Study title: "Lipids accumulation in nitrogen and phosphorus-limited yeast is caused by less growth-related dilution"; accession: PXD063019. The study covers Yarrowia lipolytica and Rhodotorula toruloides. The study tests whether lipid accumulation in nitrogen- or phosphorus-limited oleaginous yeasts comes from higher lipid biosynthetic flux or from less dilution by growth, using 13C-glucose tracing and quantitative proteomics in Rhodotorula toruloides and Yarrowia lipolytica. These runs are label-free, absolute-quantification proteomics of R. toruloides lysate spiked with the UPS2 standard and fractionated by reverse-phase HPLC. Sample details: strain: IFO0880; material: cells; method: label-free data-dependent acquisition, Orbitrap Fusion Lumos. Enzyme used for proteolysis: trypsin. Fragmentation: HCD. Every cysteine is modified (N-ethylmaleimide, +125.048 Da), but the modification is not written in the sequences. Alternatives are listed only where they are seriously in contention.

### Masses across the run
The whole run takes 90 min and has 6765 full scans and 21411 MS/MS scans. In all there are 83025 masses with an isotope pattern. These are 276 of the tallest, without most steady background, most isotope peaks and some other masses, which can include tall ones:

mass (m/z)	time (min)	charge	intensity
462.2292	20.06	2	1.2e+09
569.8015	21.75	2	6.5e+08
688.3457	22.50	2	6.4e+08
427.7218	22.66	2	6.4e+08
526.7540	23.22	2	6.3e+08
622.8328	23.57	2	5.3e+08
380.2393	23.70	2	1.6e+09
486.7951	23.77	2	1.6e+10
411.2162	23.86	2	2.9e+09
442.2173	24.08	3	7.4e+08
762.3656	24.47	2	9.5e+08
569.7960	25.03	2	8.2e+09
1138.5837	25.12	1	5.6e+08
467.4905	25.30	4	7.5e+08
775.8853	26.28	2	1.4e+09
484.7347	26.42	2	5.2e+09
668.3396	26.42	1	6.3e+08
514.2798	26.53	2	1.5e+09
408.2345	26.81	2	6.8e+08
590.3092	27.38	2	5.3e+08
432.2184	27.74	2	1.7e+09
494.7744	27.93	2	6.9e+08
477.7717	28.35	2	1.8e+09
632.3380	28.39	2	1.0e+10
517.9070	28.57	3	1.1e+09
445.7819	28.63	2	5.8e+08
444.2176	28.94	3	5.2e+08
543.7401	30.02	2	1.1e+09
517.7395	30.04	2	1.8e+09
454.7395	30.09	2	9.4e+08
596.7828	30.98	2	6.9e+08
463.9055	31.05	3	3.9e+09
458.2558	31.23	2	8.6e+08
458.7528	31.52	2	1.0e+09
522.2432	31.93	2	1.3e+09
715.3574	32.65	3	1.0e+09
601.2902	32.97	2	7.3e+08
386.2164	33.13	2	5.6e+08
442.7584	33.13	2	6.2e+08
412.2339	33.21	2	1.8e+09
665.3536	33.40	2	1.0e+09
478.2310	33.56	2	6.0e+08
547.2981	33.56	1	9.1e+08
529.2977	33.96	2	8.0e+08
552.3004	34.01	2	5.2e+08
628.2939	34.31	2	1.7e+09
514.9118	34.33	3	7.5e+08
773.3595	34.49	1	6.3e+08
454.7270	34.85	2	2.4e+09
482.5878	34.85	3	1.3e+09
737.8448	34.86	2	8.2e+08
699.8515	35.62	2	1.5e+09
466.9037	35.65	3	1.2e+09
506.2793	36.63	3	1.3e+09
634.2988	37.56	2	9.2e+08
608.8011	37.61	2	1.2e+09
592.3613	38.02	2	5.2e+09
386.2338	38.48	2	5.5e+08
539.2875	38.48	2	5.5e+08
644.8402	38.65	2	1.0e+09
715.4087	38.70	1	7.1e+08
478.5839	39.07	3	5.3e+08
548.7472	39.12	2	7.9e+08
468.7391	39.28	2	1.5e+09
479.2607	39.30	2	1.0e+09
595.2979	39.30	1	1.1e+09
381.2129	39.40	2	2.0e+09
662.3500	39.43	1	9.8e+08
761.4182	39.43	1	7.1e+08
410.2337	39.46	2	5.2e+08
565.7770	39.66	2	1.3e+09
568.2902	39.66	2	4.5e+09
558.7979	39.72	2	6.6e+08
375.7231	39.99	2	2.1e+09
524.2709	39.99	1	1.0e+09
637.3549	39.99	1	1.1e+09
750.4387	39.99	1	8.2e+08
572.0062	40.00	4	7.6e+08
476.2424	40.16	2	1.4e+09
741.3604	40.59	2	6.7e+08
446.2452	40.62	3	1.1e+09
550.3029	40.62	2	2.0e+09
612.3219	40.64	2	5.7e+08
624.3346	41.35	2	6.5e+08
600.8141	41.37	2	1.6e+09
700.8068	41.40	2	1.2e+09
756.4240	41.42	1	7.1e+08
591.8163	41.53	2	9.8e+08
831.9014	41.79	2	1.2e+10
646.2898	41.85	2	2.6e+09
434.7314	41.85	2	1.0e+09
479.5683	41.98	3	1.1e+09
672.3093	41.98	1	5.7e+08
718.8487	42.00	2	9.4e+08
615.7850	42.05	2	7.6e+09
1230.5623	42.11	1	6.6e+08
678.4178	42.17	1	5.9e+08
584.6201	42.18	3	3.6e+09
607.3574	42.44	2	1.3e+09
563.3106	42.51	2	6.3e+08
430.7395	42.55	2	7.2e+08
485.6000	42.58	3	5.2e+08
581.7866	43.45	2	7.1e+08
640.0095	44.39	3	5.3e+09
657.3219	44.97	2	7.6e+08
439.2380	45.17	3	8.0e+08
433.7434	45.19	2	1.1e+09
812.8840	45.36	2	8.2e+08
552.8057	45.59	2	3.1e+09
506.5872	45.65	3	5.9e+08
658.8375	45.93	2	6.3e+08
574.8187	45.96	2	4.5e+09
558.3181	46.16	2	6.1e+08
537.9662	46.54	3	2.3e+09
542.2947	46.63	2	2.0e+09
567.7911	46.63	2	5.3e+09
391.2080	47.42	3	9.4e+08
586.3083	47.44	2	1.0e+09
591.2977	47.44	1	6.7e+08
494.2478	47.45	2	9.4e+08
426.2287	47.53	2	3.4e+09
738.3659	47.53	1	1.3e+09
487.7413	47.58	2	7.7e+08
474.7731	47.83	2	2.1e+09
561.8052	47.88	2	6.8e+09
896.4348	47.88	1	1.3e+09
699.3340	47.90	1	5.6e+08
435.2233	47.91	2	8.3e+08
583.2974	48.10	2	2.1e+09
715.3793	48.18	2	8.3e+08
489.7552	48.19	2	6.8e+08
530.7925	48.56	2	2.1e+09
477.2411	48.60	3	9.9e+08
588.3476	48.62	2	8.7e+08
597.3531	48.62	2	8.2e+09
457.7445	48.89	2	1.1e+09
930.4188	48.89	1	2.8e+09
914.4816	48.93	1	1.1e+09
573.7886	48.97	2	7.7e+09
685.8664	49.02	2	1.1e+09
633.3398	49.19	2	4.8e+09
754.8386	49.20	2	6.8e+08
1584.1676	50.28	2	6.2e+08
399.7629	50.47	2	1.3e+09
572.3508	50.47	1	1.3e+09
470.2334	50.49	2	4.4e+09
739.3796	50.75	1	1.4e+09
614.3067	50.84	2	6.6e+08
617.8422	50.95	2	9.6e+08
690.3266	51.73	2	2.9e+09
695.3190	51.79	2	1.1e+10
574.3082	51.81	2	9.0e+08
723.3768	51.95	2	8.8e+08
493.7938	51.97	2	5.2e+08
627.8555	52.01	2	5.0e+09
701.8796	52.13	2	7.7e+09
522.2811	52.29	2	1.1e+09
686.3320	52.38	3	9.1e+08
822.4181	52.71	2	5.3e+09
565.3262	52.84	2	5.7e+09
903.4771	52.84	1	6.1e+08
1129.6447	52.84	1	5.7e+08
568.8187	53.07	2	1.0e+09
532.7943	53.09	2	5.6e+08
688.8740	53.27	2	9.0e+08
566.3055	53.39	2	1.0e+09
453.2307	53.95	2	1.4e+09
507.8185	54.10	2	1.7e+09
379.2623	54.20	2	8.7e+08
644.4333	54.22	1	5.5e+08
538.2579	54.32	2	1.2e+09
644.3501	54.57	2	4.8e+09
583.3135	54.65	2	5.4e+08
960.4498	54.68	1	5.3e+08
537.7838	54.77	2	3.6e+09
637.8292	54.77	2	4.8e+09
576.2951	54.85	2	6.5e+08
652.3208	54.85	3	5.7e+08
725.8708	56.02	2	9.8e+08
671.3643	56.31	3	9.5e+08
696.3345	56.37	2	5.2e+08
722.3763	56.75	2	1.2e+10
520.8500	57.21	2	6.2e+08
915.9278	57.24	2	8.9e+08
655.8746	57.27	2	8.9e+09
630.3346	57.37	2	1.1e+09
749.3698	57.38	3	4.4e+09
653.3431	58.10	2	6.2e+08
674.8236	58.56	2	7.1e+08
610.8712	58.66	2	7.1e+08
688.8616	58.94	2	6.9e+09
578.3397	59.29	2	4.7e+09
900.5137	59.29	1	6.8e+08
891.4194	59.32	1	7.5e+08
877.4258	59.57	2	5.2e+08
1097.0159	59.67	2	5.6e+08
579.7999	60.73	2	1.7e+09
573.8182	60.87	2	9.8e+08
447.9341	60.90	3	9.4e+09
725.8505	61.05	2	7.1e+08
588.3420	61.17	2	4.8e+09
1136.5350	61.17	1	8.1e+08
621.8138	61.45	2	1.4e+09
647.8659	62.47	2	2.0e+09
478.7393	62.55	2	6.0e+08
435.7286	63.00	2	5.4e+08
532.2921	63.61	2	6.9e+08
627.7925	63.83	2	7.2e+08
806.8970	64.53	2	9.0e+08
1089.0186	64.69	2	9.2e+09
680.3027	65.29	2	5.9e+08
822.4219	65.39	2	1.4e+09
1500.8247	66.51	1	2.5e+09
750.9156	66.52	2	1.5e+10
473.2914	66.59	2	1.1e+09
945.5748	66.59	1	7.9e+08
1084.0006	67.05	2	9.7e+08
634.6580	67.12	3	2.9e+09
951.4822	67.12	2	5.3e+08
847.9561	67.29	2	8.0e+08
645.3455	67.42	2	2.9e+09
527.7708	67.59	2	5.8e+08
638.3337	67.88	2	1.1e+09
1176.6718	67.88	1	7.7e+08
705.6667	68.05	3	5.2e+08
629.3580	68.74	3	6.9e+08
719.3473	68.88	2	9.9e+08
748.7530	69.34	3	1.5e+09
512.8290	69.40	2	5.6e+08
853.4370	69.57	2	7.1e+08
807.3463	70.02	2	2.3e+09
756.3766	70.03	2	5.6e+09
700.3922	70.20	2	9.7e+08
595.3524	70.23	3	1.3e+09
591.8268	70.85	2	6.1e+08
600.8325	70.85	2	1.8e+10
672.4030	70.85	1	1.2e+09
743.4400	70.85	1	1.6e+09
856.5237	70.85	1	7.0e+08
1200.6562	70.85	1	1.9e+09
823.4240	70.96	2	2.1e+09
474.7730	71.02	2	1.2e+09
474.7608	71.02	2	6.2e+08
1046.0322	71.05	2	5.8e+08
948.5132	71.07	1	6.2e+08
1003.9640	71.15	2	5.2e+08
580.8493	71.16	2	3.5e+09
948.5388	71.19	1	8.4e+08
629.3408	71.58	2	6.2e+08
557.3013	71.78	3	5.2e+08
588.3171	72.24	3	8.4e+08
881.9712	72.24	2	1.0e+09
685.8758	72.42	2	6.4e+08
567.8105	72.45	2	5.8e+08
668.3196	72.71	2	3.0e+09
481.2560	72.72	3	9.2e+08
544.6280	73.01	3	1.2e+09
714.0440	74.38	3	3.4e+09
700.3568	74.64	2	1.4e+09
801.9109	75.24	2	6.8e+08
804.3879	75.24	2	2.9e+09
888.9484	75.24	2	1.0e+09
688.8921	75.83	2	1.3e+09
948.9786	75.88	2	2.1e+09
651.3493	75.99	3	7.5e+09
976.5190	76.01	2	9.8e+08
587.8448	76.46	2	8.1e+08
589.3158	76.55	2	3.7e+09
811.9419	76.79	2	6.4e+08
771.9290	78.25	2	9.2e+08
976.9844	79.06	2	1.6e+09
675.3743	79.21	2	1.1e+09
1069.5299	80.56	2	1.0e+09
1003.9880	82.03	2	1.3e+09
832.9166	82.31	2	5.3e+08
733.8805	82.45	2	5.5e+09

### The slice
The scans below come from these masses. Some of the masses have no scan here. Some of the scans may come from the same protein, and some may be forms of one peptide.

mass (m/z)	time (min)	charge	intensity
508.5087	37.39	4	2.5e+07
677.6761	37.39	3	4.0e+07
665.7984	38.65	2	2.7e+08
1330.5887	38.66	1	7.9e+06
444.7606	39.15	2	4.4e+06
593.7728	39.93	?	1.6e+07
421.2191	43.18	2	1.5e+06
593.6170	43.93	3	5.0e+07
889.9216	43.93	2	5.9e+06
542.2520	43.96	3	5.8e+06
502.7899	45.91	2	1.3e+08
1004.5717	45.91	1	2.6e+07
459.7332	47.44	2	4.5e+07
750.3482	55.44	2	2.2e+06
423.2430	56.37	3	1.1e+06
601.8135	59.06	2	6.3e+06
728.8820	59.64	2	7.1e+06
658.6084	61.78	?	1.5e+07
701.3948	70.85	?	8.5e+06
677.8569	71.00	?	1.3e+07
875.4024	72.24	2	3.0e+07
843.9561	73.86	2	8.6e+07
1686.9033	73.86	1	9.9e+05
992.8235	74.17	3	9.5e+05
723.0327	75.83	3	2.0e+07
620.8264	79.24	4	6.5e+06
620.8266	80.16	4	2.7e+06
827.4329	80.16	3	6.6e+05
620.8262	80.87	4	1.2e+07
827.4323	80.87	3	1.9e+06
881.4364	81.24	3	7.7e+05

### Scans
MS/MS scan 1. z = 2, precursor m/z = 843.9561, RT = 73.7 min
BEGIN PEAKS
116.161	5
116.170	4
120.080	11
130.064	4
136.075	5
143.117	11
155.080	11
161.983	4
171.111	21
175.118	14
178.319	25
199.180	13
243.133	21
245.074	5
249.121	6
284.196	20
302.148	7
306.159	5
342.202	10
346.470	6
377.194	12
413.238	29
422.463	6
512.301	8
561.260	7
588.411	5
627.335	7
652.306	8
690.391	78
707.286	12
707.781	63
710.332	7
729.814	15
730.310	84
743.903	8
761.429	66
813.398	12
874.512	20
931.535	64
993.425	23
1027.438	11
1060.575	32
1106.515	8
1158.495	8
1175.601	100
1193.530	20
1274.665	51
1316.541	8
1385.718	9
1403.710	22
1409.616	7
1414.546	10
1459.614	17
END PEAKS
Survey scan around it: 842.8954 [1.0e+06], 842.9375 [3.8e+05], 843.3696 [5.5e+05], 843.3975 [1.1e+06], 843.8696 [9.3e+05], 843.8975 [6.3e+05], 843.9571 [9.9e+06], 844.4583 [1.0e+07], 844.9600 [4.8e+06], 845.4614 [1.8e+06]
Best candidate: AVLEVDEGLAPAYLAR
Probability: 99%
From: General negative regulator of transcription subunit 1 (AAT19DRAFT_13623, A0A2T0AC32)
Matched peaks: 175.12 -> y1, 690.39 -> y6, 761.43 -> y7, 874.51 -> y8, 931.54 -> y9, 1060.58 -> y10, 1175.60 -> y11, 1274.67 -> y12, 1403.71 -> y13, 171.11 -> b2, 284.20 -> b3, 413.24 -> b4, 512.30 -> b5, 627.34 -> b6, 813.40 -> b8, 1385.72 -> y13-H2O, 143.12 -> a2, 243.13 -> int LE, 245.07 -> int DE, 342.20 -> int VLE, 136.08 -> Imm-Y

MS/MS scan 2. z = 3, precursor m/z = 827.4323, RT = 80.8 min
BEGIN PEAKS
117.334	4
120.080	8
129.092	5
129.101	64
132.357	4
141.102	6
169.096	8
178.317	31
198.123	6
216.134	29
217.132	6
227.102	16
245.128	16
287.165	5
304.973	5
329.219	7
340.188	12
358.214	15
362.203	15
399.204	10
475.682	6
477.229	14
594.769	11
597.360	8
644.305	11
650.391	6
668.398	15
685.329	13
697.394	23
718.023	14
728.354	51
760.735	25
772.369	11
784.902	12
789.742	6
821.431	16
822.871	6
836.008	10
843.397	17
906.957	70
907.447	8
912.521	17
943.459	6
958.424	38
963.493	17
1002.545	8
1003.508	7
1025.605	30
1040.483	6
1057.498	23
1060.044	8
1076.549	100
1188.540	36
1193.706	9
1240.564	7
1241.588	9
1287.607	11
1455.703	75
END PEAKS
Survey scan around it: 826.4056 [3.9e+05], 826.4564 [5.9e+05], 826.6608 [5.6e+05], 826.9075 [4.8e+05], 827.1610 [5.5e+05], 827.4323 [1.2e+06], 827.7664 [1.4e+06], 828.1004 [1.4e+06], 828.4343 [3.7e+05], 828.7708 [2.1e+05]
Best candidate: ISKPELPFLPAVMVDASHAN(+0.98)SQK
Probability: 98%
From: Phospho-2-dehydro-3-deoxyheptonate aldolase (RHTO0S_19e00166g, A0A061BNH9)
Matched peaks: 362.20 -> y3, 477.23 -> y4, 685.33 -> y6, 772.37 -> y7, 843.40 -> y8, 958.42 -> y9, 1057.50 -> y10, 1188.54 -> y11, 594.77 -> y11^2, 1287.61 -> y12, 644.31 -> y12^2, 1455.70 -> y14, 728.35 -> y14^2, 784.90 -> y15^2, 906.96 -> y17^2, 963.49 -> y18^2, 1076.55 -> y20^2, 760.74 -> y21^3, 789.74 -> y22^3, 329.22 -> b3, 668.40 -> b6, 912.52 -> b8, 1025.61 -> b9, 1193.71 -> b11, 597.36 -> b11^2, 1002.55 -> b19^2, 1060.04 -> b20^2, 129.10 -> y1-H2O, 1040.48 -> y10-NH3, 650.39 -> b6-H2O, 821.43 -> parent-H2O^3, 141.10 -> int PA-CO, 169.10 -> int PA, 198.12 -> int SK-H2O, 216.13 -> int SK, 227.10 -> int PE, 245.13 -> int PF, 340.19 -> int PEL, 358.21 -> int LPF, 399.20 -> int PAVM, 697.39 -> int PELPFL, 120.08 -> Imm-F

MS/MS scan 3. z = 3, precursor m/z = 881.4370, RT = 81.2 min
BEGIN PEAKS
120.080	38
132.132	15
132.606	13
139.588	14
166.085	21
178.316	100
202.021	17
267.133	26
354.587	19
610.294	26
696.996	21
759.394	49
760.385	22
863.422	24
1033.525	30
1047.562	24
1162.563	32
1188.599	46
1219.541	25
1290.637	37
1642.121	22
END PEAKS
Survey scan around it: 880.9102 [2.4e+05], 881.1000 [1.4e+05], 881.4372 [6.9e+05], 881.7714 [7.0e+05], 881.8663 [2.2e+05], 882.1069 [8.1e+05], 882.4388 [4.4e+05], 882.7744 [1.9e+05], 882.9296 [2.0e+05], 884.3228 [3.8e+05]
Best candidate: AVVTHPQNWEGAFSASTVLAHTATF
Probability: 90%
From: Proteophosphoglycan ppg4 (FGENESH: predicted gene_4.28, A0A0K3CGU3)
Matched peaks: 166.09 -> y1, 267.13 -> y2, 760.39 -> y7, 1047.56 -> y10, 1033.53 -> b9, 1162.56 -> b10, 610.29 -> b11^2, 1290.64 -> b12, 1188.60 -> b23^2, 120.08 -> Imm-F

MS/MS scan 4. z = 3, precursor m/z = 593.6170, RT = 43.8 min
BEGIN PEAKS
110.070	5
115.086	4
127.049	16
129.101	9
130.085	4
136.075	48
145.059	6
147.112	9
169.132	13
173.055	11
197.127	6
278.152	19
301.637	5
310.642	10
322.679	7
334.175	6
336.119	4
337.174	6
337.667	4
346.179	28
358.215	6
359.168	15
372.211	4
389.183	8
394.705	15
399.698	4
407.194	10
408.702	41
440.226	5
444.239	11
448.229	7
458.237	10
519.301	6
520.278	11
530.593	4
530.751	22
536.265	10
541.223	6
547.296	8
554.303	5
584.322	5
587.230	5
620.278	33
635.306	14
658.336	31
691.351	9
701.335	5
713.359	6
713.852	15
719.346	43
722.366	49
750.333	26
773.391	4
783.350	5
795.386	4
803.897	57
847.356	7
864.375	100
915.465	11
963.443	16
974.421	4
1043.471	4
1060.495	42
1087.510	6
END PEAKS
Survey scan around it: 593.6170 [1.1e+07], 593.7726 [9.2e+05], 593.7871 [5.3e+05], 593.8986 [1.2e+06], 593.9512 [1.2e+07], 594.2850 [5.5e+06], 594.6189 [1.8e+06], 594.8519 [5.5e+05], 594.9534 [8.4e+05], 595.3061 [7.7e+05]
Best candidate: GDYQRVPVNDDIEMK
Probability: 99%
From: BY PROTMAP: gi|472587567|gb|EMS25063.1| DUF250 domain contaning protein [Rhodosporidium toruloides NP11] gi|647398616|emb|CDR42678.1| RHTO0S07e02872g1_1 [Rhodosporidium toruloides] (FGENESH: predicted gene_7.62, A0A0K3CKU0)
Matched peaks: 147.11 -> y1, 278.15 -> y2, 407.19 -> y3, 520.28 -> y4, 635.31 -> y5, 750.33 -> y6, 864.38 -> y7, 963.44 -> y8, 1060.50 -> y9, 530.75 -> y9^2, 658.34 -> y11^2, 722.37 -> y12^2, 803.90 -> y13^2, 536.27 -> y13^3, 173.06 -> b2, 336.12 -> b3, 620.28 -> b5, 310.64 -> b5^2, 719.35 -> b6, 408.70 -> b7^2, 915.47 -> b8, 458.24 -> b8^2, 129.10 -> y1-H2O, 130.09 -> y1-NH3, 389.18 -> y3-H2O, 847.36 -> y7-NH3, 1043.47 -> y9-NH3, 713.36 -> y12-H2O^2, 713.85 -> y12-NH3^2, 795.39 -> y13-NH3^2, 301.64 -> b5-H2O^2, 701.34 -> b6-H2O, 399.70 -> b7-H2O^2, 145.06 -> a2, 691.35 -> a6, 169.13 -> int VP-CO, 197.13 -> int VP, 448.23 -> int YQR, 541.22 -> int PVNDD, 547.30 -> int YQRV, 136.08 -> Imm-Y

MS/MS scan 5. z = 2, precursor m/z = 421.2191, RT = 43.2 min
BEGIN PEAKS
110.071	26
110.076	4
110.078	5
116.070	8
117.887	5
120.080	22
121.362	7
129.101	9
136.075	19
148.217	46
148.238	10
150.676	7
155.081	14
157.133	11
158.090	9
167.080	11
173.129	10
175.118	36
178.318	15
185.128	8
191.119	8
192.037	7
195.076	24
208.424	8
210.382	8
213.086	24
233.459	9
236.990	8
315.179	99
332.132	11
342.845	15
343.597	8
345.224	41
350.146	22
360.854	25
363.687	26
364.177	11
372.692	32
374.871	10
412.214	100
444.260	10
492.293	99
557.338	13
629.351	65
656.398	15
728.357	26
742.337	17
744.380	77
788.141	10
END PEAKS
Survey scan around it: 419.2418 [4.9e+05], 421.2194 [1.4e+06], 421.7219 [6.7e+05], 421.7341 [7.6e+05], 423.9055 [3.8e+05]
Best candidate: PDHFGIR
Probability: 98%
From: General negative regulator of transcription subunit 1 (AAT19DRAFT_13623, A0A2T0AC32)
Matched peaks: 175.12 -> y1, 345.22 -> y3, 492.29 -> y4, 629.35 -> y5, 315.18 -> y5^2, 744.38 -> y6, 372.69 -> y6^2, 213.09 -> b2, 350.15 -> b3, 158.09 -> y1-NH3, 363.69 -> y6-H2O^2, 364.18 -> y6-NH3^2, 195.08 -> b2-H2O, 332.13 -> b3-H2O, 412.21 -> parent-H2O^2, 110.07 -> Imm-H, 120.08 -> Imm-F

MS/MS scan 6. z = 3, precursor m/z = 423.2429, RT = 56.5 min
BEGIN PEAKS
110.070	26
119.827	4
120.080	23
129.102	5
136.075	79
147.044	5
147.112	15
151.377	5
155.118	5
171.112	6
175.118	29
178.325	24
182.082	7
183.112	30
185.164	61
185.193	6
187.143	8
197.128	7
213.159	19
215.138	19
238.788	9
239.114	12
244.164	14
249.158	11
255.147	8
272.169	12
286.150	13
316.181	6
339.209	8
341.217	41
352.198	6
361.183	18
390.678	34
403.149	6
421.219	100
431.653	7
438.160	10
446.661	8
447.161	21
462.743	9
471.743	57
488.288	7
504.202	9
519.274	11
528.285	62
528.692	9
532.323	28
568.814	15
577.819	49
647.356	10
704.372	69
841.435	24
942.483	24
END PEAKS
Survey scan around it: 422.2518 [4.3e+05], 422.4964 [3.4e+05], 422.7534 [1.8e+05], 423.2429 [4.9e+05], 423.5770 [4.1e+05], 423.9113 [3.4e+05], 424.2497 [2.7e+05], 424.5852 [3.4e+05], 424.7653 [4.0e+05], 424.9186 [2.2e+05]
Best candidate: IVLTHGDLFPR
Probability: 99%
From: Protein kinase-like domain-containing protein (FGENESH: predicted gene_6.263, A0A0K3CG36)
Matched peaks: 175.12 -> y1, 272.17 -> y2, 532.32 -> y4, 647.36 -> y5, 704.37 -> y6, 841.44 -> y7, 421.22 -> y7^2, 942.48 -> y8, 471.74 -> y8^2, 528.29 -> y9^2, 577.82 -> y10^2, 213.16 -> b2, 255.15 -> y2-NH3, 568.81 -> y10-H2O^2, 185.16 -> a2, 187.14 -> int LT-CO, 197.13 -> int LT-H2O, 215.14 -> int LT, 239.11 -> int TH, 352.20 -> int LTH, 110.07 -> Imm-H, 120.08 -> Imm-F

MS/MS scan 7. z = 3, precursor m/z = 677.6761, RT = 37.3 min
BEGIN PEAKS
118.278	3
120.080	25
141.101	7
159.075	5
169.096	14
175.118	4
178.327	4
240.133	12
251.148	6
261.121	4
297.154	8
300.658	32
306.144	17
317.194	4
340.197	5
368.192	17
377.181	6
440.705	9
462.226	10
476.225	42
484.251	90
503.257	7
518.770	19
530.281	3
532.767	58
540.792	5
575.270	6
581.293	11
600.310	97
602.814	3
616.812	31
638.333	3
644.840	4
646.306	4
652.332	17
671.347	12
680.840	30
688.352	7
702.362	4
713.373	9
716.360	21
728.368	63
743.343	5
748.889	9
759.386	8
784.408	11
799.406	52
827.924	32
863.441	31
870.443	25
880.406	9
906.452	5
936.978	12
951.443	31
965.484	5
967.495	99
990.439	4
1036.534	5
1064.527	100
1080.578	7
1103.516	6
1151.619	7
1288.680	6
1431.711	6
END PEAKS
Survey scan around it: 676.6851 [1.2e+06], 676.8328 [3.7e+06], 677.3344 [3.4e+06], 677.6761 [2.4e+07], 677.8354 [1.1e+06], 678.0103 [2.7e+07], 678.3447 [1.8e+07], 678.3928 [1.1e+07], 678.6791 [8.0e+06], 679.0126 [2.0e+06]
Best candidate: TGFASAAHHALPAAGAPGEAAR
Probability: 99%
From: General negative regulator of transcription subunit 1 (AAT19DRAFT_13623, A0A2T0AC32)
Matched peaks: 175.12 -> y1, 317.19 -> y3, 503.26 -> y5, 600.31 -> y6, 300.66 -> y6^2, 671.35 -> y7, 728.37 -> y8, 799.41 -> y9, 870.44 -> y10, 967.50 -> y11, 484.25 -> y11^2, 1080.58 -> y12, 540.79 -> y12^2, 1151.62 -> y13, 1288.68 -> y14, 644.84 -> y14^2, 713.37 -> y15^2, 748.89 -> y16^2, 784.41 -> y17^2, 827.92 -> y18^2, 863.44 -> y19^2, 936.98 -> y20^2, 965.48 -> y21^2, 159.08 -> b2, 306.14 -> b3, 377.18 -> b4, 743.34 -> b8, 880.41 -> b9, 440.71 -> b9^2, 951.44 -> b10, 476.23 -> b10^2, 1064.53 -> b11, 532.77 -> b11^2, 581.29 -> b12^2, 616.81 -> b13^2, 652.33 -> b14^2, 680.84 -> b15^2, 1431.71 -> b16, 716.36 -> b16^2, 1036.53 -> a11, 141.10 -> int PA-CO, 169.10 -> int PA, 240.13 -> int PAA, 297.15 -> int PAAG, 368.19 -> int PAAGA, 120.08 -> Imm-F

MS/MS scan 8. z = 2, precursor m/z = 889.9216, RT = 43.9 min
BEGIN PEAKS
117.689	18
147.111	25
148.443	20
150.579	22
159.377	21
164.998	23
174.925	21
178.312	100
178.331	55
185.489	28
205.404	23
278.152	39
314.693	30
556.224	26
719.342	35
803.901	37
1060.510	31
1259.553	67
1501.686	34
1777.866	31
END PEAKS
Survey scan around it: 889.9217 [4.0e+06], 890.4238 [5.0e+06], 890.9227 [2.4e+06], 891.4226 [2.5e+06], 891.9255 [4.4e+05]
Same neutral mass as scan 4, in a different charge state and at about the same time. Recurring here: that scan's b6, y1, y2, y9 and y13^2.
Best candidate: GDYQRVPVNDDIEMK
Probability: 90%
From: BY PROTMAP: gi|472587567|gb|EMS25063.1| DUF250 domain contaning protein [Rhodosporidium toruloides NP11] gi|647398616|emb|CDR42678.1| RHTO0S07e02872g1_1 [Rhodosporidium toruloides] (FGENESH: predicted gene_7.62, A0A0K3CKU0)
Matched peaks: 147.11 -> y1, 278.15 -> y2, 1060.51 -> y9, 803.90 -> y13^2, 719.34 -> b6, 1259.55 -> b11, 1501.69 -> b13

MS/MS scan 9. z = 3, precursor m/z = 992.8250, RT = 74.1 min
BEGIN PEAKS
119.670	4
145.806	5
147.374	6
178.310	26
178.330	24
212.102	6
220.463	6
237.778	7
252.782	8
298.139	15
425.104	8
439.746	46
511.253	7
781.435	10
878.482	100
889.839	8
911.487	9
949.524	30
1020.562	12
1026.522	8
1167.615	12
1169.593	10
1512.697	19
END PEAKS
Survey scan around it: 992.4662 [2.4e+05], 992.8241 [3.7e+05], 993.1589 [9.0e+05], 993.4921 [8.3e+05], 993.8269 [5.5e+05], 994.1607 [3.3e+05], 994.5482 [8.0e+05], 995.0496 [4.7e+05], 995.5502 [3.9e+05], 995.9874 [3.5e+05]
Best candidate: RELEQLAADWDANPAEFAAPPAAAAPQR
Probability: 90%
From: ATP-dependent RNA helicase (FGENESH: predicted gene_10.327, A0A0K3CIY5)
Matched peaks: 781.44 -> y8, 878.48 -> y9, 439.75 -> y9^2, 949.52 -> y10, 1020.56 -> y11, 1167.62 -> y12, 911.49 -> b8, 1026.52 -> b9, 1512.70 -> b13, 511.25 -> b4-NH3, 212.10 -> int NP, 298.14 -> int PAE

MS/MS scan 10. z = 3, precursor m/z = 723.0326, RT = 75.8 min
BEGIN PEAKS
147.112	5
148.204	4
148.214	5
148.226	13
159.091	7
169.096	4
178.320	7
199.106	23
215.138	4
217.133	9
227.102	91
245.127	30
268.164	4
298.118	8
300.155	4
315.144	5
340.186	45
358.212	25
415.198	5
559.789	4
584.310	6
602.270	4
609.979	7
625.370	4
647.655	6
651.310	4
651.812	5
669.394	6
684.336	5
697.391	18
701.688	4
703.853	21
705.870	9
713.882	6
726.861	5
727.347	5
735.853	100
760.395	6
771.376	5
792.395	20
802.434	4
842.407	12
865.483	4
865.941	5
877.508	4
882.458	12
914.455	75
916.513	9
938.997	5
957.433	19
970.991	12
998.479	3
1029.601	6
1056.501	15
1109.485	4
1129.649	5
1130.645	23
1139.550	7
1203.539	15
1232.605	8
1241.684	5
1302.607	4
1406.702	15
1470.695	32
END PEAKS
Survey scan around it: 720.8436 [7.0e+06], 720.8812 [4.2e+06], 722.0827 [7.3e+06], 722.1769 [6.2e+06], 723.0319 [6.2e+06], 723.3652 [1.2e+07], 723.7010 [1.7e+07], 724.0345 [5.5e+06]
Best candidate: PELPFLPAVM(+15.99)VDASHANSQK
Probability: 99%
From: Phospho-2-dehydro-3-deoxyheptonate aldolase (RHTO0S_19e00166g, A0A061BNH9)
Matched peaks: 147.11 -> y1, 684.34 -> y6, 771.38 -> y7, 842.41 -> y8, 957.43 -> y9, 1056.50 -> y10, 1203.54 -> y11, 602.27 -> y11^2, 1302.61 -> y12, 651.81 -> y12^2, 1470.70 -> y14, 735.85 -> y14^2, 792.40 -> y15^2, 865.94 -> y16^2, 914.46 -> y17^2, 970.99 -> y18^2, 227.10 -> b2, 340.19 -> b3, 584.31 -> b5, 697.39 -> b6, 865.48 -> b8, 1406.70 -> y14-CH4SO, 703.85 -> y14-CH4SO^2, 727.35 -> y14-NH3^2, 760.40 -> y15-CH4SO^2, 882.46 -> y17-CH4SO^2, 939.00 -> y18-CH4SO^2, 199.11 -> a2, 669.39 -> a6, 169.10 -> int PA, 217.13 -> int PF-CO, 245.13 -> int PF, 268.16 -> int PAV, 358.21 -> int LPF, 415.20 -> int PAVM(+15.99), 625.37 -> int PFLPAV

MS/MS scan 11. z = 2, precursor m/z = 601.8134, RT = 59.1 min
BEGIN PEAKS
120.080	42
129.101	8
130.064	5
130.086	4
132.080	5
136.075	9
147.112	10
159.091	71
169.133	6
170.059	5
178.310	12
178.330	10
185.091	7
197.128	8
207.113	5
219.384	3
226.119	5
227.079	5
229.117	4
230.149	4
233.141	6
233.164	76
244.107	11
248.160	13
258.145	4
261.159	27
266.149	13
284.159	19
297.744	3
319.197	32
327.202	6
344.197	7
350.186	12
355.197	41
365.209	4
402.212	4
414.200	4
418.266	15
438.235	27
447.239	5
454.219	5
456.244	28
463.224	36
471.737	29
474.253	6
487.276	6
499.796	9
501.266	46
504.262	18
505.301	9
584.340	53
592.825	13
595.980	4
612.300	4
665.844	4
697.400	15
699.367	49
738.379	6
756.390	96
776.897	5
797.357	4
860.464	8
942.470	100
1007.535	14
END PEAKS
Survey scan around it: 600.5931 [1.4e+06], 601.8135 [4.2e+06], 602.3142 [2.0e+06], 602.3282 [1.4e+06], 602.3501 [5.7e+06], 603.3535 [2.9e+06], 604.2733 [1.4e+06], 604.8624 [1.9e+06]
Best candidate: FLWGPTPQEK
Probability: 98%
From: Snf7-domain containing protein (FGENESH: predicted gene_3.276, A0A0K3C8C2)
Matched peaks: 147.11 -> y1, 501.27 -> y4, 699.37 -> y6, 350.19 -> y6^2, 756.39 -> y7, 942.47 -> y8, 471.74 -> y8^2, 261.16 -> b2, 447.24 -> b3, 504.26 -> b4, 129.10 -> y1-H2O, 130.09 -> y1-NH3, 258.15 -> y2-H2O, 738.38 -> y7-H2O, 463.22 -> y8-NH3^2, 233.16 -> a2, 226.12 -> int PQ, 244.11 -> int WG, 120.08 -> Imm-F, 159.09 -> Imm-W

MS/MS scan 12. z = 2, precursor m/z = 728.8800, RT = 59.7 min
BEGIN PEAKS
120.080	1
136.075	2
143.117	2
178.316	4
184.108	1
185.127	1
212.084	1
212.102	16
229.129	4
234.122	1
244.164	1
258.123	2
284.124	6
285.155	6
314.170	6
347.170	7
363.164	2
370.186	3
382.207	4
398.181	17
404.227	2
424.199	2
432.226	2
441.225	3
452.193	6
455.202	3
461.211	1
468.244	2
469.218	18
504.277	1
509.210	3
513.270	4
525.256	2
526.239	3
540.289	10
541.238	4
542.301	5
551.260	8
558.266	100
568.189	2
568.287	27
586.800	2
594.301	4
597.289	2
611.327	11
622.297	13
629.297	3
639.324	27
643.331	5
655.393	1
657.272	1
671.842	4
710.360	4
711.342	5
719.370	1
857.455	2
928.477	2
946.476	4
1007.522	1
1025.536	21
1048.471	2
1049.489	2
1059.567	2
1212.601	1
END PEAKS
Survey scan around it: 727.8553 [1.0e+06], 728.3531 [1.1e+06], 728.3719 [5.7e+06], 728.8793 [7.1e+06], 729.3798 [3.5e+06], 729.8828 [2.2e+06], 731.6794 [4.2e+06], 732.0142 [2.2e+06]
Best candidate: GLNFPASDIPAQAR
Probability: 90%
From: BY PROTMAP: gi|472583857|gb|EMS21473.1| two-component system, chemotaxis family, sensor kinase Cph1 [Rhodosporidium toruloides NP11] gi|647403657|emb|CDR49748.1| RHTO0S31e00738g1_1 [Rhodosporidium... (FGENESH: predicted gene_16.39, A0A0K3CR20)
Matched peaks: 542.30 -> y5, 655.39 -> y6, 857.46 -> y8, 928.48 -> y9, 1025.54 -> y10, 513.27 -> y10^2, 586.80 -> y11^2, 285.16 -> b3, 432.23 -> b4, 229.13 -> y2-NH3, 1007.52 -> y10-H2O, 504.28 -> y10-H2O^2, 143.12 -> a2, 404.23 -> a4, 120.08 -> Imm-F

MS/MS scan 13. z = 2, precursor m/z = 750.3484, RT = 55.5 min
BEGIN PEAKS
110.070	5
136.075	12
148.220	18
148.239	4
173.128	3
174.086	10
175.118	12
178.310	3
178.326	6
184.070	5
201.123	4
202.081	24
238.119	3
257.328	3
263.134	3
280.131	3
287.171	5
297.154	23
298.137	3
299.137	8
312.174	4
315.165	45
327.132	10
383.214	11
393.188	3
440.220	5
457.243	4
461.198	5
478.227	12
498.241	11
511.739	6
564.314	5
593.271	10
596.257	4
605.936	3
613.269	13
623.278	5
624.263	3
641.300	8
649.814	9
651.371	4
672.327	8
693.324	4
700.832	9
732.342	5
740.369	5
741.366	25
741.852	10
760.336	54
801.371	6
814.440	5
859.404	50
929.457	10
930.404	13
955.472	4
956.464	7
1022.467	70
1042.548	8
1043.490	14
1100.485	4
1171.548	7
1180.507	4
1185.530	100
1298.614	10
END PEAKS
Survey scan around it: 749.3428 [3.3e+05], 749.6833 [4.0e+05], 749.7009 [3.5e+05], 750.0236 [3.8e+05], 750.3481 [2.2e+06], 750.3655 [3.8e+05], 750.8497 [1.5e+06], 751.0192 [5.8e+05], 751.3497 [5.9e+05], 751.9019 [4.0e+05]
Best candidate: NSIYYVFDDAHR
Probability: 99%
From: Very long-chain fatty acid transport protein (FGENESH: predicted gene_11.200, A0A0K3CLN1)
Matched peaks: 175.12 -> y1, 312.17 -> y2, 383.21 -> y3, 498.24 -> y4, 613.27 -> y5, 760.34 -> y6, 859.40 -> y7, 1022.47 -> y8, 511.74 -> y8^2, 1185.53 -> y9, 593.27 -> y9^2, 1298.61 -> y10, 649.81 -> y10^2, 693.32 -> y11^2, 202.08 -> b2, 315.17 -> b3, 478.23 -> b4, 641.30 -> b5, 740.37 -> b6, 184.07 -> b2-H2O, 297.15 -> b3-H2O, 298.14 -> b3-NH3, 461.20 -> b4-NH3, 623.28 -> b5-H2O, 624.26 -> b5-NH3, 174.09 -> a2, 287.17 -> a3, 173.13 -> int SI-CO, 201.12 -> int SI, 299.14 -> int YY-CO, 327.13 -> int YY, 440.22 -> int IYY, 110.07 -> Imm-H, 136.08 -> Imm-Y

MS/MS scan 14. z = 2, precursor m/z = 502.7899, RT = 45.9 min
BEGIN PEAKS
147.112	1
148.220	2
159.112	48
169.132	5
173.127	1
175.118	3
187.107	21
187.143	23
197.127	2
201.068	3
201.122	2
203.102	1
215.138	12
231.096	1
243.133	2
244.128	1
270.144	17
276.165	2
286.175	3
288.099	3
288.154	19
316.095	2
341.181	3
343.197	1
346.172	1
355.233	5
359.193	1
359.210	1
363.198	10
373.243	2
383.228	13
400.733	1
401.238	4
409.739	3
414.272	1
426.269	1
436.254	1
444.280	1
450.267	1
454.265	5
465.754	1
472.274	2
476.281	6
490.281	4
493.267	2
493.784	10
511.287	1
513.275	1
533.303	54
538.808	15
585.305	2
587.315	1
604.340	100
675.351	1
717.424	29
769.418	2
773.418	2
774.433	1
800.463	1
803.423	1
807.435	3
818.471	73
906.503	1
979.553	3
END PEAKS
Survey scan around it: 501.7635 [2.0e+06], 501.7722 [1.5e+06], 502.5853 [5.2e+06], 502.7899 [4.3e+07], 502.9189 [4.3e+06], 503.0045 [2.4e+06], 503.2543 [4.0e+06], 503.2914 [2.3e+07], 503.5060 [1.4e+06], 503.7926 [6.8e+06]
Best candidate: SVTIAGISTR
Probability: 99%
From: General negative regulator of transcription subunit 1 (AAT19DRAFT_13623, A0A2T0AC32)
Matched peaks: 175.12 -> y1, 276.17 -> y2, 363.20 -> y3, 476.28 -> y4, 533.30 -> y5, 604.34 -> y6, 717.42 -> y7, 818.47 -> y8, 409.74 -> y8^2, 187.11 -> b2, 288.15 -> b3, 401.24 -> b4, 472.27 -> b5, 346.17 -> y3-NH3, 587.32 -> y6-NH3, 800.46 -> y8-H2O, 400.73 -> y8-H2O^2, 450.27 -> y9-H2O^2, 270.14 -> b3-H2O, 383.23 -> b4-H2O, 454.27 -> b5-H2O, 511.29 -> b6-H2O, 159.11 -> a2, 373.24 -> a4, 444.28 -> a5, 493.78 -> parent-H2O^2, 173.13 -> int VT-CO, 187.14 -> int TI-CO, 197.13 -> int TI-H2O, 201.12 -> int VT, 215.14 -> int TI, 286.18 -> int TIA, 343.20 -> int TIAG, 355.23 -> int IAGI, 359.19 -> int GIST

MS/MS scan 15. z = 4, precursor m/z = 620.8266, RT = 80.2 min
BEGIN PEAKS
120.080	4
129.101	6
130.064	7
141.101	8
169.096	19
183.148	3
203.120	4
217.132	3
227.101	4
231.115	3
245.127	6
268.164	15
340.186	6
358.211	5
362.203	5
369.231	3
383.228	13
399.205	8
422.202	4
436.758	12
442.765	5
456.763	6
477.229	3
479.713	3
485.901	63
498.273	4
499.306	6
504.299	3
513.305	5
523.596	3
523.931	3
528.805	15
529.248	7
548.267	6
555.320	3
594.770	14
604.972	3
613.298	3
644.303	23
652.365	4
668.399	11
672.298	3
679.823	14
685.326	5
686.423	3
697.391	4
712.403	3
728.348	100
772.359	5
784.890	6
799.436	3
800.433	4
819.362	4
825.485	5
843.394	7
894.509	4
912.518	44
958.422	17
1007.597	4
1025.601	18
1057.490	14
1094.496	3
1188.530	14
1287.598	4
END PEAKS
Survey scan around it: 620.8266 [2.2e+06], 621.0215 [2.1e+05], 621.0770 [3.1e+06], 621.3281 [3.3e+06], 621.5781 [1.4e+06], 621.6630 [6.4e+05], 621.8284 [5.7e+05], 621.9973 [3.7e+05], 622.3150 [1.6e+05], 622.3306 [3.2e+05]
The same neutral mass as scan 2, at another charge. The peaks in common include that scan's y9, y10, y11, y11^2, y12, y12^2, y14^2 and y15^2.
Best candidate: ISKPELPFLPAVMVDASHAN(+0.98)SQK
Probability: 95%
From: Phospho-2-dehydro-3-deoxyheptonate aldolase (RHTO0S_19e00166g, A0A061BNH9)
Matched peaks: 362.20 -> y3, 477.23 -> y4, 548.27 -> y5, 685.33 -> y6, 772.36 -> y7, 843.39 -> y8, 422.20 -> y8^2, 958.42 -> y9, 479.71 -> y9^2, 1057.49 -> y10, 529.25 -> y10^2, 1188.53 -> y11, 594.77 -> y11^2, 1287.60 -> y12, 644.30 -> y12^2, 679.82 -> y13^2, 728.35 -> y14^2, 485.90 -> y14^3, 784.89 -> y15^2, 523.60 -> y15^3, 604.97 -> y17^3, 668.40 -> b6, 383.23 -> b7^2, 912.52 -> b8, 456.76 -> b8^2, 1025.60 -> b9, 513.31 -> b9^2, 712.40 -> b13^2, 129.10 -> y1-H2O, 894.51 -> b8-H2O, 1007.60 -> b9-H2O, 504.30 -> b9-H2O^2, 141.10 -> int PA-CO, 169.10 -> int PA, 203.12 -> int VM-CO, 217.13 -> int PF-CO, 227.10 -> int PE, 231.12 -> int VM, 245.13 -> int PF, 268.16 -> int PAV, 340.19 -> int PEL, 358.21 -> int LPF, 399.21 -> int PAVM, 498.27 -> int PAVMV, 613.30 -> int PAVMVD, 697.39 -> int PELPFL, 120.08 -> Imm-F, 523.93 -> y15^3 13C

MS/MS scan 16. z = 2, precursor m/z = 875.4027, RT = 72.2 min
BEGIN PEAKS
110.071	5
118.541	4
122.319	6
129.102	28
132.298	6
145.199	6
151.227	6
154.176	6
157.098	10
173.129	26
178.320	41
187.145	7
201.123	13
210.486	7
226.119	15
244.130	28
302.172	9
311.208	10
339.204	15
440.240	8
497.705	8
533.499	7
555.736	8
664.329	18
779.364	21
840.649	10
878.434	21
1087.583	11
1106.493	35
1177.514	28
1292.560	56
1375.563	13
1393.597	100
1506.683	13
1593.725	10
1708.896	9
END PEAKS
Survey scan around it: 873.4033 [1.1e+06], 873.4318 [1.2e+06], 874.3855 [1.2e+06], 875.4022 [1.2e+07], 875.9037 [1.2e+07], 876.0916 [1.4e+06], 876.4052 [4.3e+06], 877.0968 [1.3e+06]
Best candidate: GVSITDACVDWETTK
Probability: 99%
From: Phospho-2-dehydro-3-deoxyheptonate aldolase (RHTO0S_19e00166g, A0A061BNH9)
Matched peaks: 664.33 -> y5, 779.36 -> y6, 878.43 -> y7, 1106.49 -> y8, 1177.51 -> y9, 1292.56 -> y10, 1393.60 -> y11, 1506.68 -> y12, 1593.73 -> y13, 157.10 -> b2, 244.13 -> b3, 1375.56 -> y11-H2O, 226.12 -> b3-H2O, 339.20 -> b4-H2O, 129.10 -> a2, 173.13 -> int SI-CO, 201.12 -> int SI, 302.17 -> int SIT

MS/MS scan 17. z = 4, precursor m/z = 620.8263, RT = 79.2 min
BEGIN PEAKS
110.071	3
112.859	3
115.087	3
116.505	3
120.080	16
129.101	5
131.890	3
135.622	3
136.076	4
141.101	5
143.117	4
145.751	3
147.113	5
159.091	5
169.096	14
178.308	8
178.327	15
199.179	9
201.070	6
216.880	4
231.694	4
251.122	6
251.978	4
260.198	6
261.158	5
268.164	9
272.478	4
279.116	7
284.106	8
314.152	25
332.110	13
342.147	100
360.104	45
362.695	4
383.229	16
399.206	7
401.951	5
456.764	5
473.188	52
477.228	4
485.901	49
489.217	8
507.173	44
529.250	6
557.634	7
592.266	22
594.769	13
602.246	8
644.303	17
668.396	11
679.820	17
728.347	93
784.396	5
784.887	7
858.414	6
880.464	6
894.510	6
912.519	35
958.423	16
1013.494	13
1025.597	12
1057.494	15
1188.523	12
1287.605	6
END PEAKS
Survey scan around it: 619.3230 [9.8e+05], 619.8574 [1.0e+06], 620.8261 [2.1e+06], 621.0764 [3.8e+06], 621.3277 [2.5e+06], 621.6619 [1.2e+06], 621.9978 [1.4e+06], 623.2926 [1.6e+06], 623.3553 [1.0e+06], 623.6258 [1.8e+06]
Same neutral mass as scan 2, in a different charge state, but 2 min earlier. Shared peaks include scan 2's y9, y10, y11, y11^2, y12, y12^2, y14^2 and y15^2.
Best candidate: ISKPELPFLPAVMVDASHAN(+0.98)SQK
Probability: 60%
Runners-up: ISKPELPFLPAVMVDASHANSQ(+0.98)K (35%)
From: Phospho-2-dehydro-3-deoxyheptonate aldolase (RHTO0S_19e00166g, A0A061BNH9)
Matched peaks (top candidate): 147.11 -> y1, 477.23 -> y4, 958.42 -> y9, 1057.49 -> y10, 529.25 -> y10^2, 1188.52 -> y11, 594.77 -> y11^2, 1287.61 -> y12, 644.30 -> y12^2, 679.82 -> y13^2, 728.35 -> y14^2, 485.90 -> y14^3, 784.89 -> y15^2, 858.41 -> y16^2, 668.40 -> b6, 383.23 -> b7^2, 912.52 -> b8, 456.76 -> b8^2, 1025.60 -> b9, 129.10 -> y1-H2O, 894.51 -> b8-H2O, 141.10 -> int PA-CO, 169.10 -> int PA, 261.16 -> int FL, 268.16 -> int PAV, 399.21 -> int PAVM, 110.07 -> Imm-H, 120.08 -> Imm-F

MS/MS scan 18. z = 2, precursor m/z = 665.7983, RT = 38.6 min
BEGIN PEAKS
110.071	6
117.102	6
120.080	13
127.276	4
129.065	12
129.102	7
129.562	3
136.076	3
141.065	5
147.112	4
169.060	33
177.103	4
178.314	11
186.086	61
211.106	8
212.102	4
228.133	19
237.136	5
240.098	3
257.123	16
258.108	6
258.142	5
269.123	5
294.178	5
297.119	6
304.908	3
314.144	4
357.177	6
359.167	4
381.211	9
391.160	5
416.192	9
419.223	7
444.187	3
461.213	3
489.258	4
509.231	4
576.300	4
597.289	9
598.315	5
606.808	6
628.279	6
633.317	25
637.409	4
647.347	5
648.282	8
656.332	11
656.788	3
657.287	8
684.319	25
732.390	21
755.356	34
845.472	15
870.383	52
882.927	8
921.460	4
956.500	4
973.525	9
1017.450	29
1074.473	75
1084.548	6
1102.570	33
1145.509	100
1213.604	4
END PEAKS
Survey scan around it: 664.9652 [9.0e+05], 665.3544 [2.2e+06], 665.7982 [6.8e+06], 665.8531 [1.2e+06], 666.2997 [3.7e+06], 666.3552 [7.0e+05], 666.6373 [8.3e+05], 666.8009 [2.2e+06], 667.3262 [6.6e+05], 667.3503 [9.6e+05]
Best candidate: GQAGFDASSESFK
Probability: 99%
From: General negative regulator of transcription subunit 1 (AAT19DRAFT_13623, A0A2T0AC32)
Matched peaks: 147.11 -> y1, 294.18 -> y2, 381.21 -> y3, 597.29 -> y5, 684.32 -> y6, 755.36 -> y7, 870.38 -> y8, 1017.45 -> y9, 509.23 -> y9^2, 1074.47 -> y10, 1145.51 -> y11, 186.09 -> b2, 257.12 -> b3, 314.14 -> b4, 461.21 -> b5, 129.10 -> y1-H2O, 628.28 -> y12-H2O^2, 169.06 -> b2-NH3, 240.10 -> b3-NH3, 297.12 -> b4-NH3, 444.19 -> b5-NH3, 656.79 -> parent-H2O^2, 657.29 -> parent-NH3^2, 129.07 -> int AG, 391.16 -> int AGFD, 120.08 -> Imm-F

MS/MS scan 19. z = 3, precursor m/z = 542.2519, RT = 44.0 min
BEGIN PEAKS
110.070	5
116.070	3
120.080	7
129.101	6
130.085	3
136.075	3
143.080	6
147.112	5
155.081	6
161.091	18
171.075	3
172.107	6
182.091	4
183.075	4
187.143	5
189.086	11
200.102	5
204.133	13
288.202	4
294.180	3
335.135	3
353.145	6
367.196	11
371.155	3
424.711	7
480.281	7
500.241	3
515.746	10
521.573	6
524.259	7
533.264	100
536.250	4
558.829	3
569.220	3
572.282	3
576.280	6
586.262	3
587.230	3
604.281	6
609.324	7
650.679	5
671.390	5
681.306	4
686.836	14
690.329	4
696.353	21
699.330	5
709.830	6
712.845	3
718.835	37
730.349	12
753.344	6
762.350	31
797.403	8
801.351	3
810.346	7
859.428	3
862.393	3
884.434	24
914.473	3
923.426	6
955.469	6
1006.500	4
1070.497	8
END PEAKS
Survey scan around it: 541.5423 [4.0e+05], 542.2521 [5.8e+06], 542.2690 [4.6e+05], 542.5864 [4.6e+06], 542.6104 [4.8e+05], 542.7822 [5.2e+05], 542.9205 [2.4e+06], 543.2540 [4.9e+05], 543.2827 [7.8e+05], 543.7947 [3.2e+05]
Best candidate: not identified

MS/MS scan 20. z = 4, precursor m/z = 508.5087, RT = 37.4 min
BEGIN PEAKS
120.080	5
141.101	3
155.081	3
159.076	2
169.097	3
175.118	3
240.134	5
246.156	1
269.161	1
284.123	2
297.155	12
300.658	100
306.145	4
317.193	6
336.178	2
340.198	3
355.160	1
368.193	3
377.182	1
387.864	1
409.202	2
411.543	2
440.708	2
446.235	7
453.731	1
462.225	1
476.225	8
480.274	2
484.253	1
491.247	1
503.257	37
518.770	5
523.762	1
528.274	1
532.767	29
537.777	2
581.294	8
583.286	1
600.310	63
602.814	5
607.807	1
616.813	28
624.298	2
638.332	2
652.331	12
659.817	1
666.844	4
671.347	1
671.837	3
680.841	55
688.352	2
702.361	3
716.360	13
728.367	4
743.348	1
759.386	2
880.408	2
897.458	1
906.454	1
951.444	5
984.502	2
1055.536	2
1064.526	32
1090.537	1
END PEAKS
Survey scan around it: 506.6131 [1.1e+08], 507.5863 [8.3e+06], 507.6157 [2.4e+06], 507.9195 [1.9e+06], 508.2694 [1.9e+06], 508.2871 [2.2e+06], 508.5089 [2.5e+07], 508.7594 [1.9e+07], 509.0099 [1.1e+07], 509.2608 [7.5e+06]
Same neutral mass as scan 7, in a different charge state and at about the same time. Shared peaks include that scan's y1, y3, y5, y6, y6^2, y7, y8 and y11^2.
Best candidate: TGFASAAHHALPAAGAPGEAAR
Probability: 99%
From: General negative regulator of transcription subunit 1 (AAT19DRAFT_13623, A0A2T0AC32)
Matched peaks: 175.12 -> y1, 246.16 -> y2, 317.19 -> y3, 446.24 -> y4, 503.26 -> y5, 600.31 -> y6, 300.66 -> y6^2, 671.35 -> y7, 336.18 -> y7^2, 728.37 -> y8, 484.25 -> y11^2, 159.08 -> b2, 306.15 -> b3, 377.18 -> b4, 743.35 -> b8, 880.41 -> b9, 440.71 -> b9^2, 951.44 -> b10, 476.23 -> b10^2, 1064.53 -> b11, 532.77 -> b11^2, 581.29 -> b12^2, 387.86 -> b12^3, 616.81 -> b13^2, 411.54 -> b13^3, 652.33 -> b14^2, 680.84 -> b15^2, 716.36 -> b16^2, 583.29 -> y6-NH3, 523.76 -> b11-H2O^2, 607.81 -> b13-H2O^2, 671.84 -> b15-H2O^2, 141.10 -> int PA-CO, 155.08 -> int PG, 169.10 -> int PA, 240.13 -> int PAA, 284.12 -> int PGE, 297.16 -> int PAAG, 355.16 -> int APGE, 368.19 -> int PAAGA, 120.08 -> Imm-F

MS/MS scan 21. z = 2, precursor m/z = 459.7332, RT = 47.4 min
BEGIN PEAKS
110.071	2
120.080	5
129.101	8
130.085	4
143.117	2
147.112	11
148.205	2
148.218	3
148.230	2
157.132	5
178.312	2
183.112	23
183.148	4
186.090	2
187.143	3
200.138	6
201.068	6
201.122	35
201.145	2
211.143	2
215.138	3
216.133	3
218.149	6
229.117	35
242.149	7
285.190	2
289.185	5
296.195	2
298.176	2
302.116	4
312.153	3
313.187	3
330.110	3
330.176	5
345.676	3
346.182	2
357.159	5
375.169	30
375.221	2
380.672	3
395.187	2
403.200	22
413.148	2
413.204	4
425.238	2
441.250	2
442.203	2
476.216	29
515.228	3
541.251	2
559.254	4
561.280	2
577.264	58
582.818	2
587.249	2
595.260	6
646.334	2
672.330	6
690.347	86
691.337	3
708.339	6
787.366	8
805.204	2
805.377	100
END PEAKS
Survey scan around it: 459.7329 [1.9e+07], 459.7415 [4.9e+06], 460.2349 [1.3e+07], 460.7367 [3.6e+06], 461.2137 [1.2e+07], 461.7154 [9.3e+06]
Best candidate: LDITTCK
Probability: 99%
From: BY PROTMAP: gi|472587567|gb|EMS25063.1| DUF250 domain contaning protein [Rhodosporidium toruloides NP11] gi|647398616|emb|CDR42678.1| RHTO0S07e02872g1_1 [Rhodosporidium toruloides] (FGENESH: predicted gene_7.62, A0A0K3CKU0)
Matched peaks: 147.11 -> y1, 375.17 -> y2, 476.22 -> y3, 577.26 -> y4, 690.35 -> y5, 345.68 -> y5^2, 805.38 -> y6, 229.12 -> b2, 129.10 -> y1-H2O, 130.09 -> y1-NH3, 357.16 -> y2-H2O, 559.25 -> y4-H2O, 672.33 -> y5-H2O, 787.37 -> y6-H2O, 425.24 -> b4-H2O, 201.12 -> a2, 187.14 -> int IT-CO, 215.14 -> int IT, 302.12 -> int TC-CO, 330.11 -> int TC

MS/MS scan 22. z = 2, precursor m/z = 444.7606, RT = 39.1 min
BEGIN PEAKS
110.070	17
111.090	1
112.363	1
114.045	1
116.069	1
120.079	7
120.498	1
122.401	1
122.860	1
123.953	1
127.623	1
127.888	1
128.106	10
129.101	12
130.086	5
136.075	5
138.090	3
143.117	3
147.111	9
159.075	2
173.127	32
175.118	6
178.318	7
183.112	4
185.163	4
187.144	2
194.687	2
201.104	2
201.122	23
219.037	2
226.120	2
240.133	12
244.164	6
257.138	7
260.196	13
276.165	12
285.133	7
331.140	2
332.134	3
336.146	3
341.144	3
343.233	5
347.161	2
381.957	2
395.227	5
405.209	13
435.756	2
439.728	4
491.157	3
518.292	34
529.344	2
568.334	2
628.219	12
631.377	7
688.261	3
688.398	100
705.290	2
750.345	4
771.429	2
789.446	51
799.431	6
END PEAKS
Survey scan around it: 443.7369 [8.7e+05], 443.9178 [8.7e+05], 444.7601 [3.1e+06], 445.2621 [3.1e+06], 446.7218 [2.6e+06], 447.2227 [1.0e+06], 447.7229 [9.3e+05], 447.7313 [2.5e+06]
Best candidate: VTGLLETR
Probability: 99%
From: Acyl-coenzyme A thioesterase (FGENESH: predicted gene_5.150, A0A0K3CAG6)
Matched peaks: 175.12 -> y1, 276.17 -> y2, 405.21 -> y3, 518.29 -> y4, 631.38 -> y5, 688.40 -> y6, 789.45 -> y7, 395.23 -> y7^2, 201.12 -> b2, 771.43 -> y7-H2O, 183.11 -> b2-H2O, 240.13 -> b3-H2O, 173.13 -> a2, 435.76 -> parent-H2O^2, 159.08 -> int TG

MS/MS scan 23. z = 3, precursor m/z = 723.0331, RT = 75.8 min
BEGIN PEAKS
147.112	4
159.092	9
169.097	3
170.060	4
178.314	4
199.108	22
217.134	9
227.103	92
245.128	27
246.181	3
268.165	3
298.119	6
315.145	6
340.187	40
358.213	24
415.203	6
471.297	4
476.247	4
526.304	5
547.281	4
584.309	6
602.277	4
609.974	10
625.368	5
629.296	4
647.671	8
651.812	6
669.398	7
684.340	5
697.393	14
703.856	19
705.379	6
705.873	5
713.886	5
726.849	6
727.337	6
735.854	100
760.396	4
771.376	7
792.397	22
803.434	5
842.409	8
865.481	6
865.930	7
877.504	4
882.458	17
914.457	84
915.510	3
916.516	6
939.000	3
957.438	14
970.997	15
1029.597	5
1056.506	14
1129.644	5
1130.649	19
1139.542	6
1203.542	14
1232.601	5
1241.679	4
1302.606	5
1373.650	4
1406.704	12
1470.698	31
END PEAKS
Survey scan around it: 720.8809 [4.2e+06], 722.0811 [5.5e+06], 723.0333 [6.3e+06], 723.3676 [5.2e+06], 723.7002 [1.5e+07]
The same precursor as scan 10 and at about the same time. The peaks in common include that scan's y12, y12^2, y14, y14^2, y15^2, y16^2, y17^2 and y18^2.
Best candidate: PELPFLPAVM(+15.99)VDASHANSQK
Probability: 99%
From: Phospho-2-dehydro-3-deoxyheptonate aldolase (RHTO0S_19e00166g, A0A061BNH9)
Matched peaks: 147.11 -> y1, 476.25 -> y4, 547.28 -> y5, 684.34 -> y6, 771.38 -> y7, 842.41 -> y8, 957.44 -> y9, 1056.51 -> y10, 1203.54 -> y11, 602.28 -> y11^2, 1302.61 -> y12, 651.81 -> y12^2, 1373.65 -> y13, 1470.70 -> y14, 735.85 -> y14^2, 792.40 -> y15^2, 865.93 -> y16^2, 914.46 -> y17^2, 609.97 -> y17^3, 971.00 -> y18^2, 647.67 -> y18^3, 227.10 -> b2, 340.19 -> b3, 584.31 -> b5, 697.39 -> b6, 865.48 -> b8, 1139.54 -> y11-CH4SO, 1406.70 -> y14-CH4SO, 703.86 -> y14-CH4SO^2, 726.85 -> y14-H2O^2, 727.34 -> y14-NH3^2, 760.40 -> y15-CH4SO^2, 882.46 -> y17-CH4SO^2, 939.00 -> y18-CH4SO^2, 199.11 -> a2, 669.40 -> a6, 169.10 -> int PA, 217.13 -> int PF-CO, 245.13 -> int PF, 268.17 -> int PAV, 358.21 -> int LPF, 415.20 -> int PAVM(+15.99), 471.30 -> int LPFL, 526.30 -> int PFLPA, 625.37 -> int PFLPAV, 629.30 -> int PAVM(+15.99)VD

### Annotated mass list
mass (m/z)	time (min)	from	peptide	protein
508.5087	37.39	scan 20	TGFASAAHHALPAAGAPGEAAR	General negative regulator of transcription subunit 1 (A0A2T0AC32)
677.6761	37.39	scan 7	TGFASAAHHALPAAGAPGEAAR	General negative regulator of transcription subunit 1 (A0A2T0AC32)
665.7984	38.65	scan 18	GQAGFDASSESFK	General negative regulator of transcription subunit 1 (A0A2T0AC32)
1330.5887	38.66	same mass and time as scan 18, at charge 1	GQAGFDASSESFK	General negative regulator of transcription subunit 1 (A0A2T0AC32)
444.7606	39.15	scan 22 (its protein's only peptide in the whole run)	VTGLLETR	Acyl-coenzyme A thioesterase (A0A0K3CAG6) (rests on one peptide)
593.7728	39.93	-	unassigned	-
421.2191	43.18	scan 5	PDHFGIR	General negative regulator of transcription subunit 1 (A0A2T0AC32)
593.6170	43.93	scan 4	GDYQRVPVNDDIEMK	BY PROTMAP: gi|472587567|gb|EMS25063.1| DUF250 domain contaning protein [Rhodosporidium toruloides NP11] gi|647398616|emb|CDR42678.1| RHTO0S07e02872g1_1 [Rhodosporidium toruloides] (A0A0K3CKU0)
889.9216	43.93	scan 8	GDYQRVPVNDDIEMK	BY PROTMAP: gi|472587567|gb|EMS25063.1| DUF250 domain contaning protein [Rhodosporidium toruloides NP11] gi|647398616|emb|CDR42678.1| RHTO0S07e02872g1_1 [Rhodosporidium toruloides] (A0A0K3CKU0)
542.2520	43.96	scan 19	unassigned	-
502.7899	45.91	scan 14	SVTIAGISTR	General negative regulator of transcription subunit 1 (A0A2T0AC32)
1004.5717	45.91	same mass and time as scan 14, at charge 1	SVTIAGISTR	General negative regulator of transcription subunit 1 (A0A2T0AC32)
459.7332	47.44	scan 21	LDITTCK	BY PROTMAP: gi|472587567|gb|EMS25063.1| DUF250 domain contaning protein [Rhodosporidium toruloides NP11] gi|647398616|emb|CDR42678.1| RHTO0S07e02872g1_1 [Rhodosporidium toruloides] (A0A0K3CKU0)
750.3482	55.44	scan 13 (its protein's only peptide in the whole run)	NSIYYVFDDAHR	Very long-chain fatty acid transport protein (A0A0K3CLN1) (rests on one peptide)
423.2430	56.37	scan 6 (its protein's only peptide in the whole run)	IVLTHGDLFPR	Protein kinase-like domain-containing protein (A0A0K3CG36) (rests on one peptide)
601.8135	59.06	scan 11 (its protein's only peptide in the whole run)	FLWGPTPQEK	Snf7-domain containing protein (A0A0K3C8C2) (rests on one peptide)
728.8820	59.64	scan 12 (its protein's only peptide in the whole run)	GLNFPASDIPAQAR	BY PROTMAP: gi|472583857|gb|EMS21473.1| two-component system, chemotaxis family, sensor kinase Cph1 [Rhodosporidium toruloides NP11] gi|647403657|emb|CDR49748.1| RHTO0S31e00738g1_1 [Rhodosporidium... (A0A0K3CR20) (rests on one peptide)
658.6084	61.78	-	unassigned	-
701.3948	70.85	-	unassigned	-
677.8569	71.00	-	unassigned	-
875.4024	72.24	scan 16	GVSITDACVDWETTK	Phospho-2-dehydro-3-deoxyheptonate aldolase (A0A061BNH9)
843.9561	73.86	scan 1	AVLEVDEGLAPAYLAR	General negative regulator of transcription subunit 1 (A0A2T0AC32)
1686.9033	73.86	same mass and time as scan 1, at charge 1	AVLEVDEGLAPAYLAR	General negative regulator of transcription subunit 1 (A0A2T0AC32)
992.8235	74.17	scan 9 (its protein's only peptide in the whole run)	RELEQLAADWDANPAEFAAPPAAAAPQR	ATP-dependent RNA helicase (A0A0K3CIY5) (rests on one peptide)
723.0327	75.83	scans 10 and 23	PELPFLPAVM(+15.99)VDASHANSQK	Phospho-2-dehydro-3-deoxyheptonate aldolase (A0A061BNH9)
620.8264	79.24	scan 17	ISKPELPFLPAVMVDASHAN(+0.98)SQK (site uncertain)	Phospho-2-dehydro-3-deoxyheptonate aldolase (A0A061BNH9)
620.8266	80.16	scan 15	ISKPELPFLPAVMVDASHAN(+0.98)SQK	Phospho-2-dehydro-3-deoxyheptonate aldolase (A0A061BNH9)
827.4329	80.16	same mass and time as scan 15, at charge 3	ISKPELPFLPAVMVDASHAN(+0.98)SQK	Phospho-2-dehydro-3-deoxyheptonate aldolase (A0A061BNH9)
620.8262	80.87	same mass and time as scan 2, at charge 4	ISKPELPFLPAVMVDASHAN(+0.98)SQK	Phospho-2-dehydro-3-deoxyheptonate aldolase (A0A061BNH9)
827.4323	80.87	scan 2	ISKPELPFLPAVMVDASHAN(+0.98)SQK	Phospho-2-dehydro-3-deoxyheptonate aldolase (A0A061BNH9)
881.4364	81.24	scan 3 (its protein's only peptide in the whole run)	AVVTHPQNWEGAFSASTVLAHTATF	Proteophosphoglycan ppg4 (A0A0K3CGU3) (rests on one peptide)

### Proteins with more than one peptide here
- Scans 1, 5, 7, 14, 18 and 20: 5 peptides of General negative regulator of transcription subunit 1 (AAT19DRAFT_13623, A0A2T0AC32). These scans cover residues 97-103, 949-970, 1039-1048, 1138-1153 and 1858-1870 of its 2001 residues.
- Scans 2, 10, 15, 16, 17 and 23: 3 peptides of Phospho-2-dehydro-3-deoxyheptonate aldolase (RHTO0S_19e00166g, A0A061BNH9). These scans cover residues 269-291 and 340-354 of its 371 residues.
- Scans 4, 8 and 21: 2 peptides of BY PROTMAP: gi|472587567|gb|EMS25063.1| DUF250 domain contaning protein [Rhodosporidium toruloides NP11] gi|647398616|emb|CDR42678.1| RHTO0S07e02872g1_1 [Rhodosporidium toruloides] (FGENESH: predicted gene_7.62, A0A0K3CKU0). These scans cover residues 5-19 and 98-104 of its 381 residues.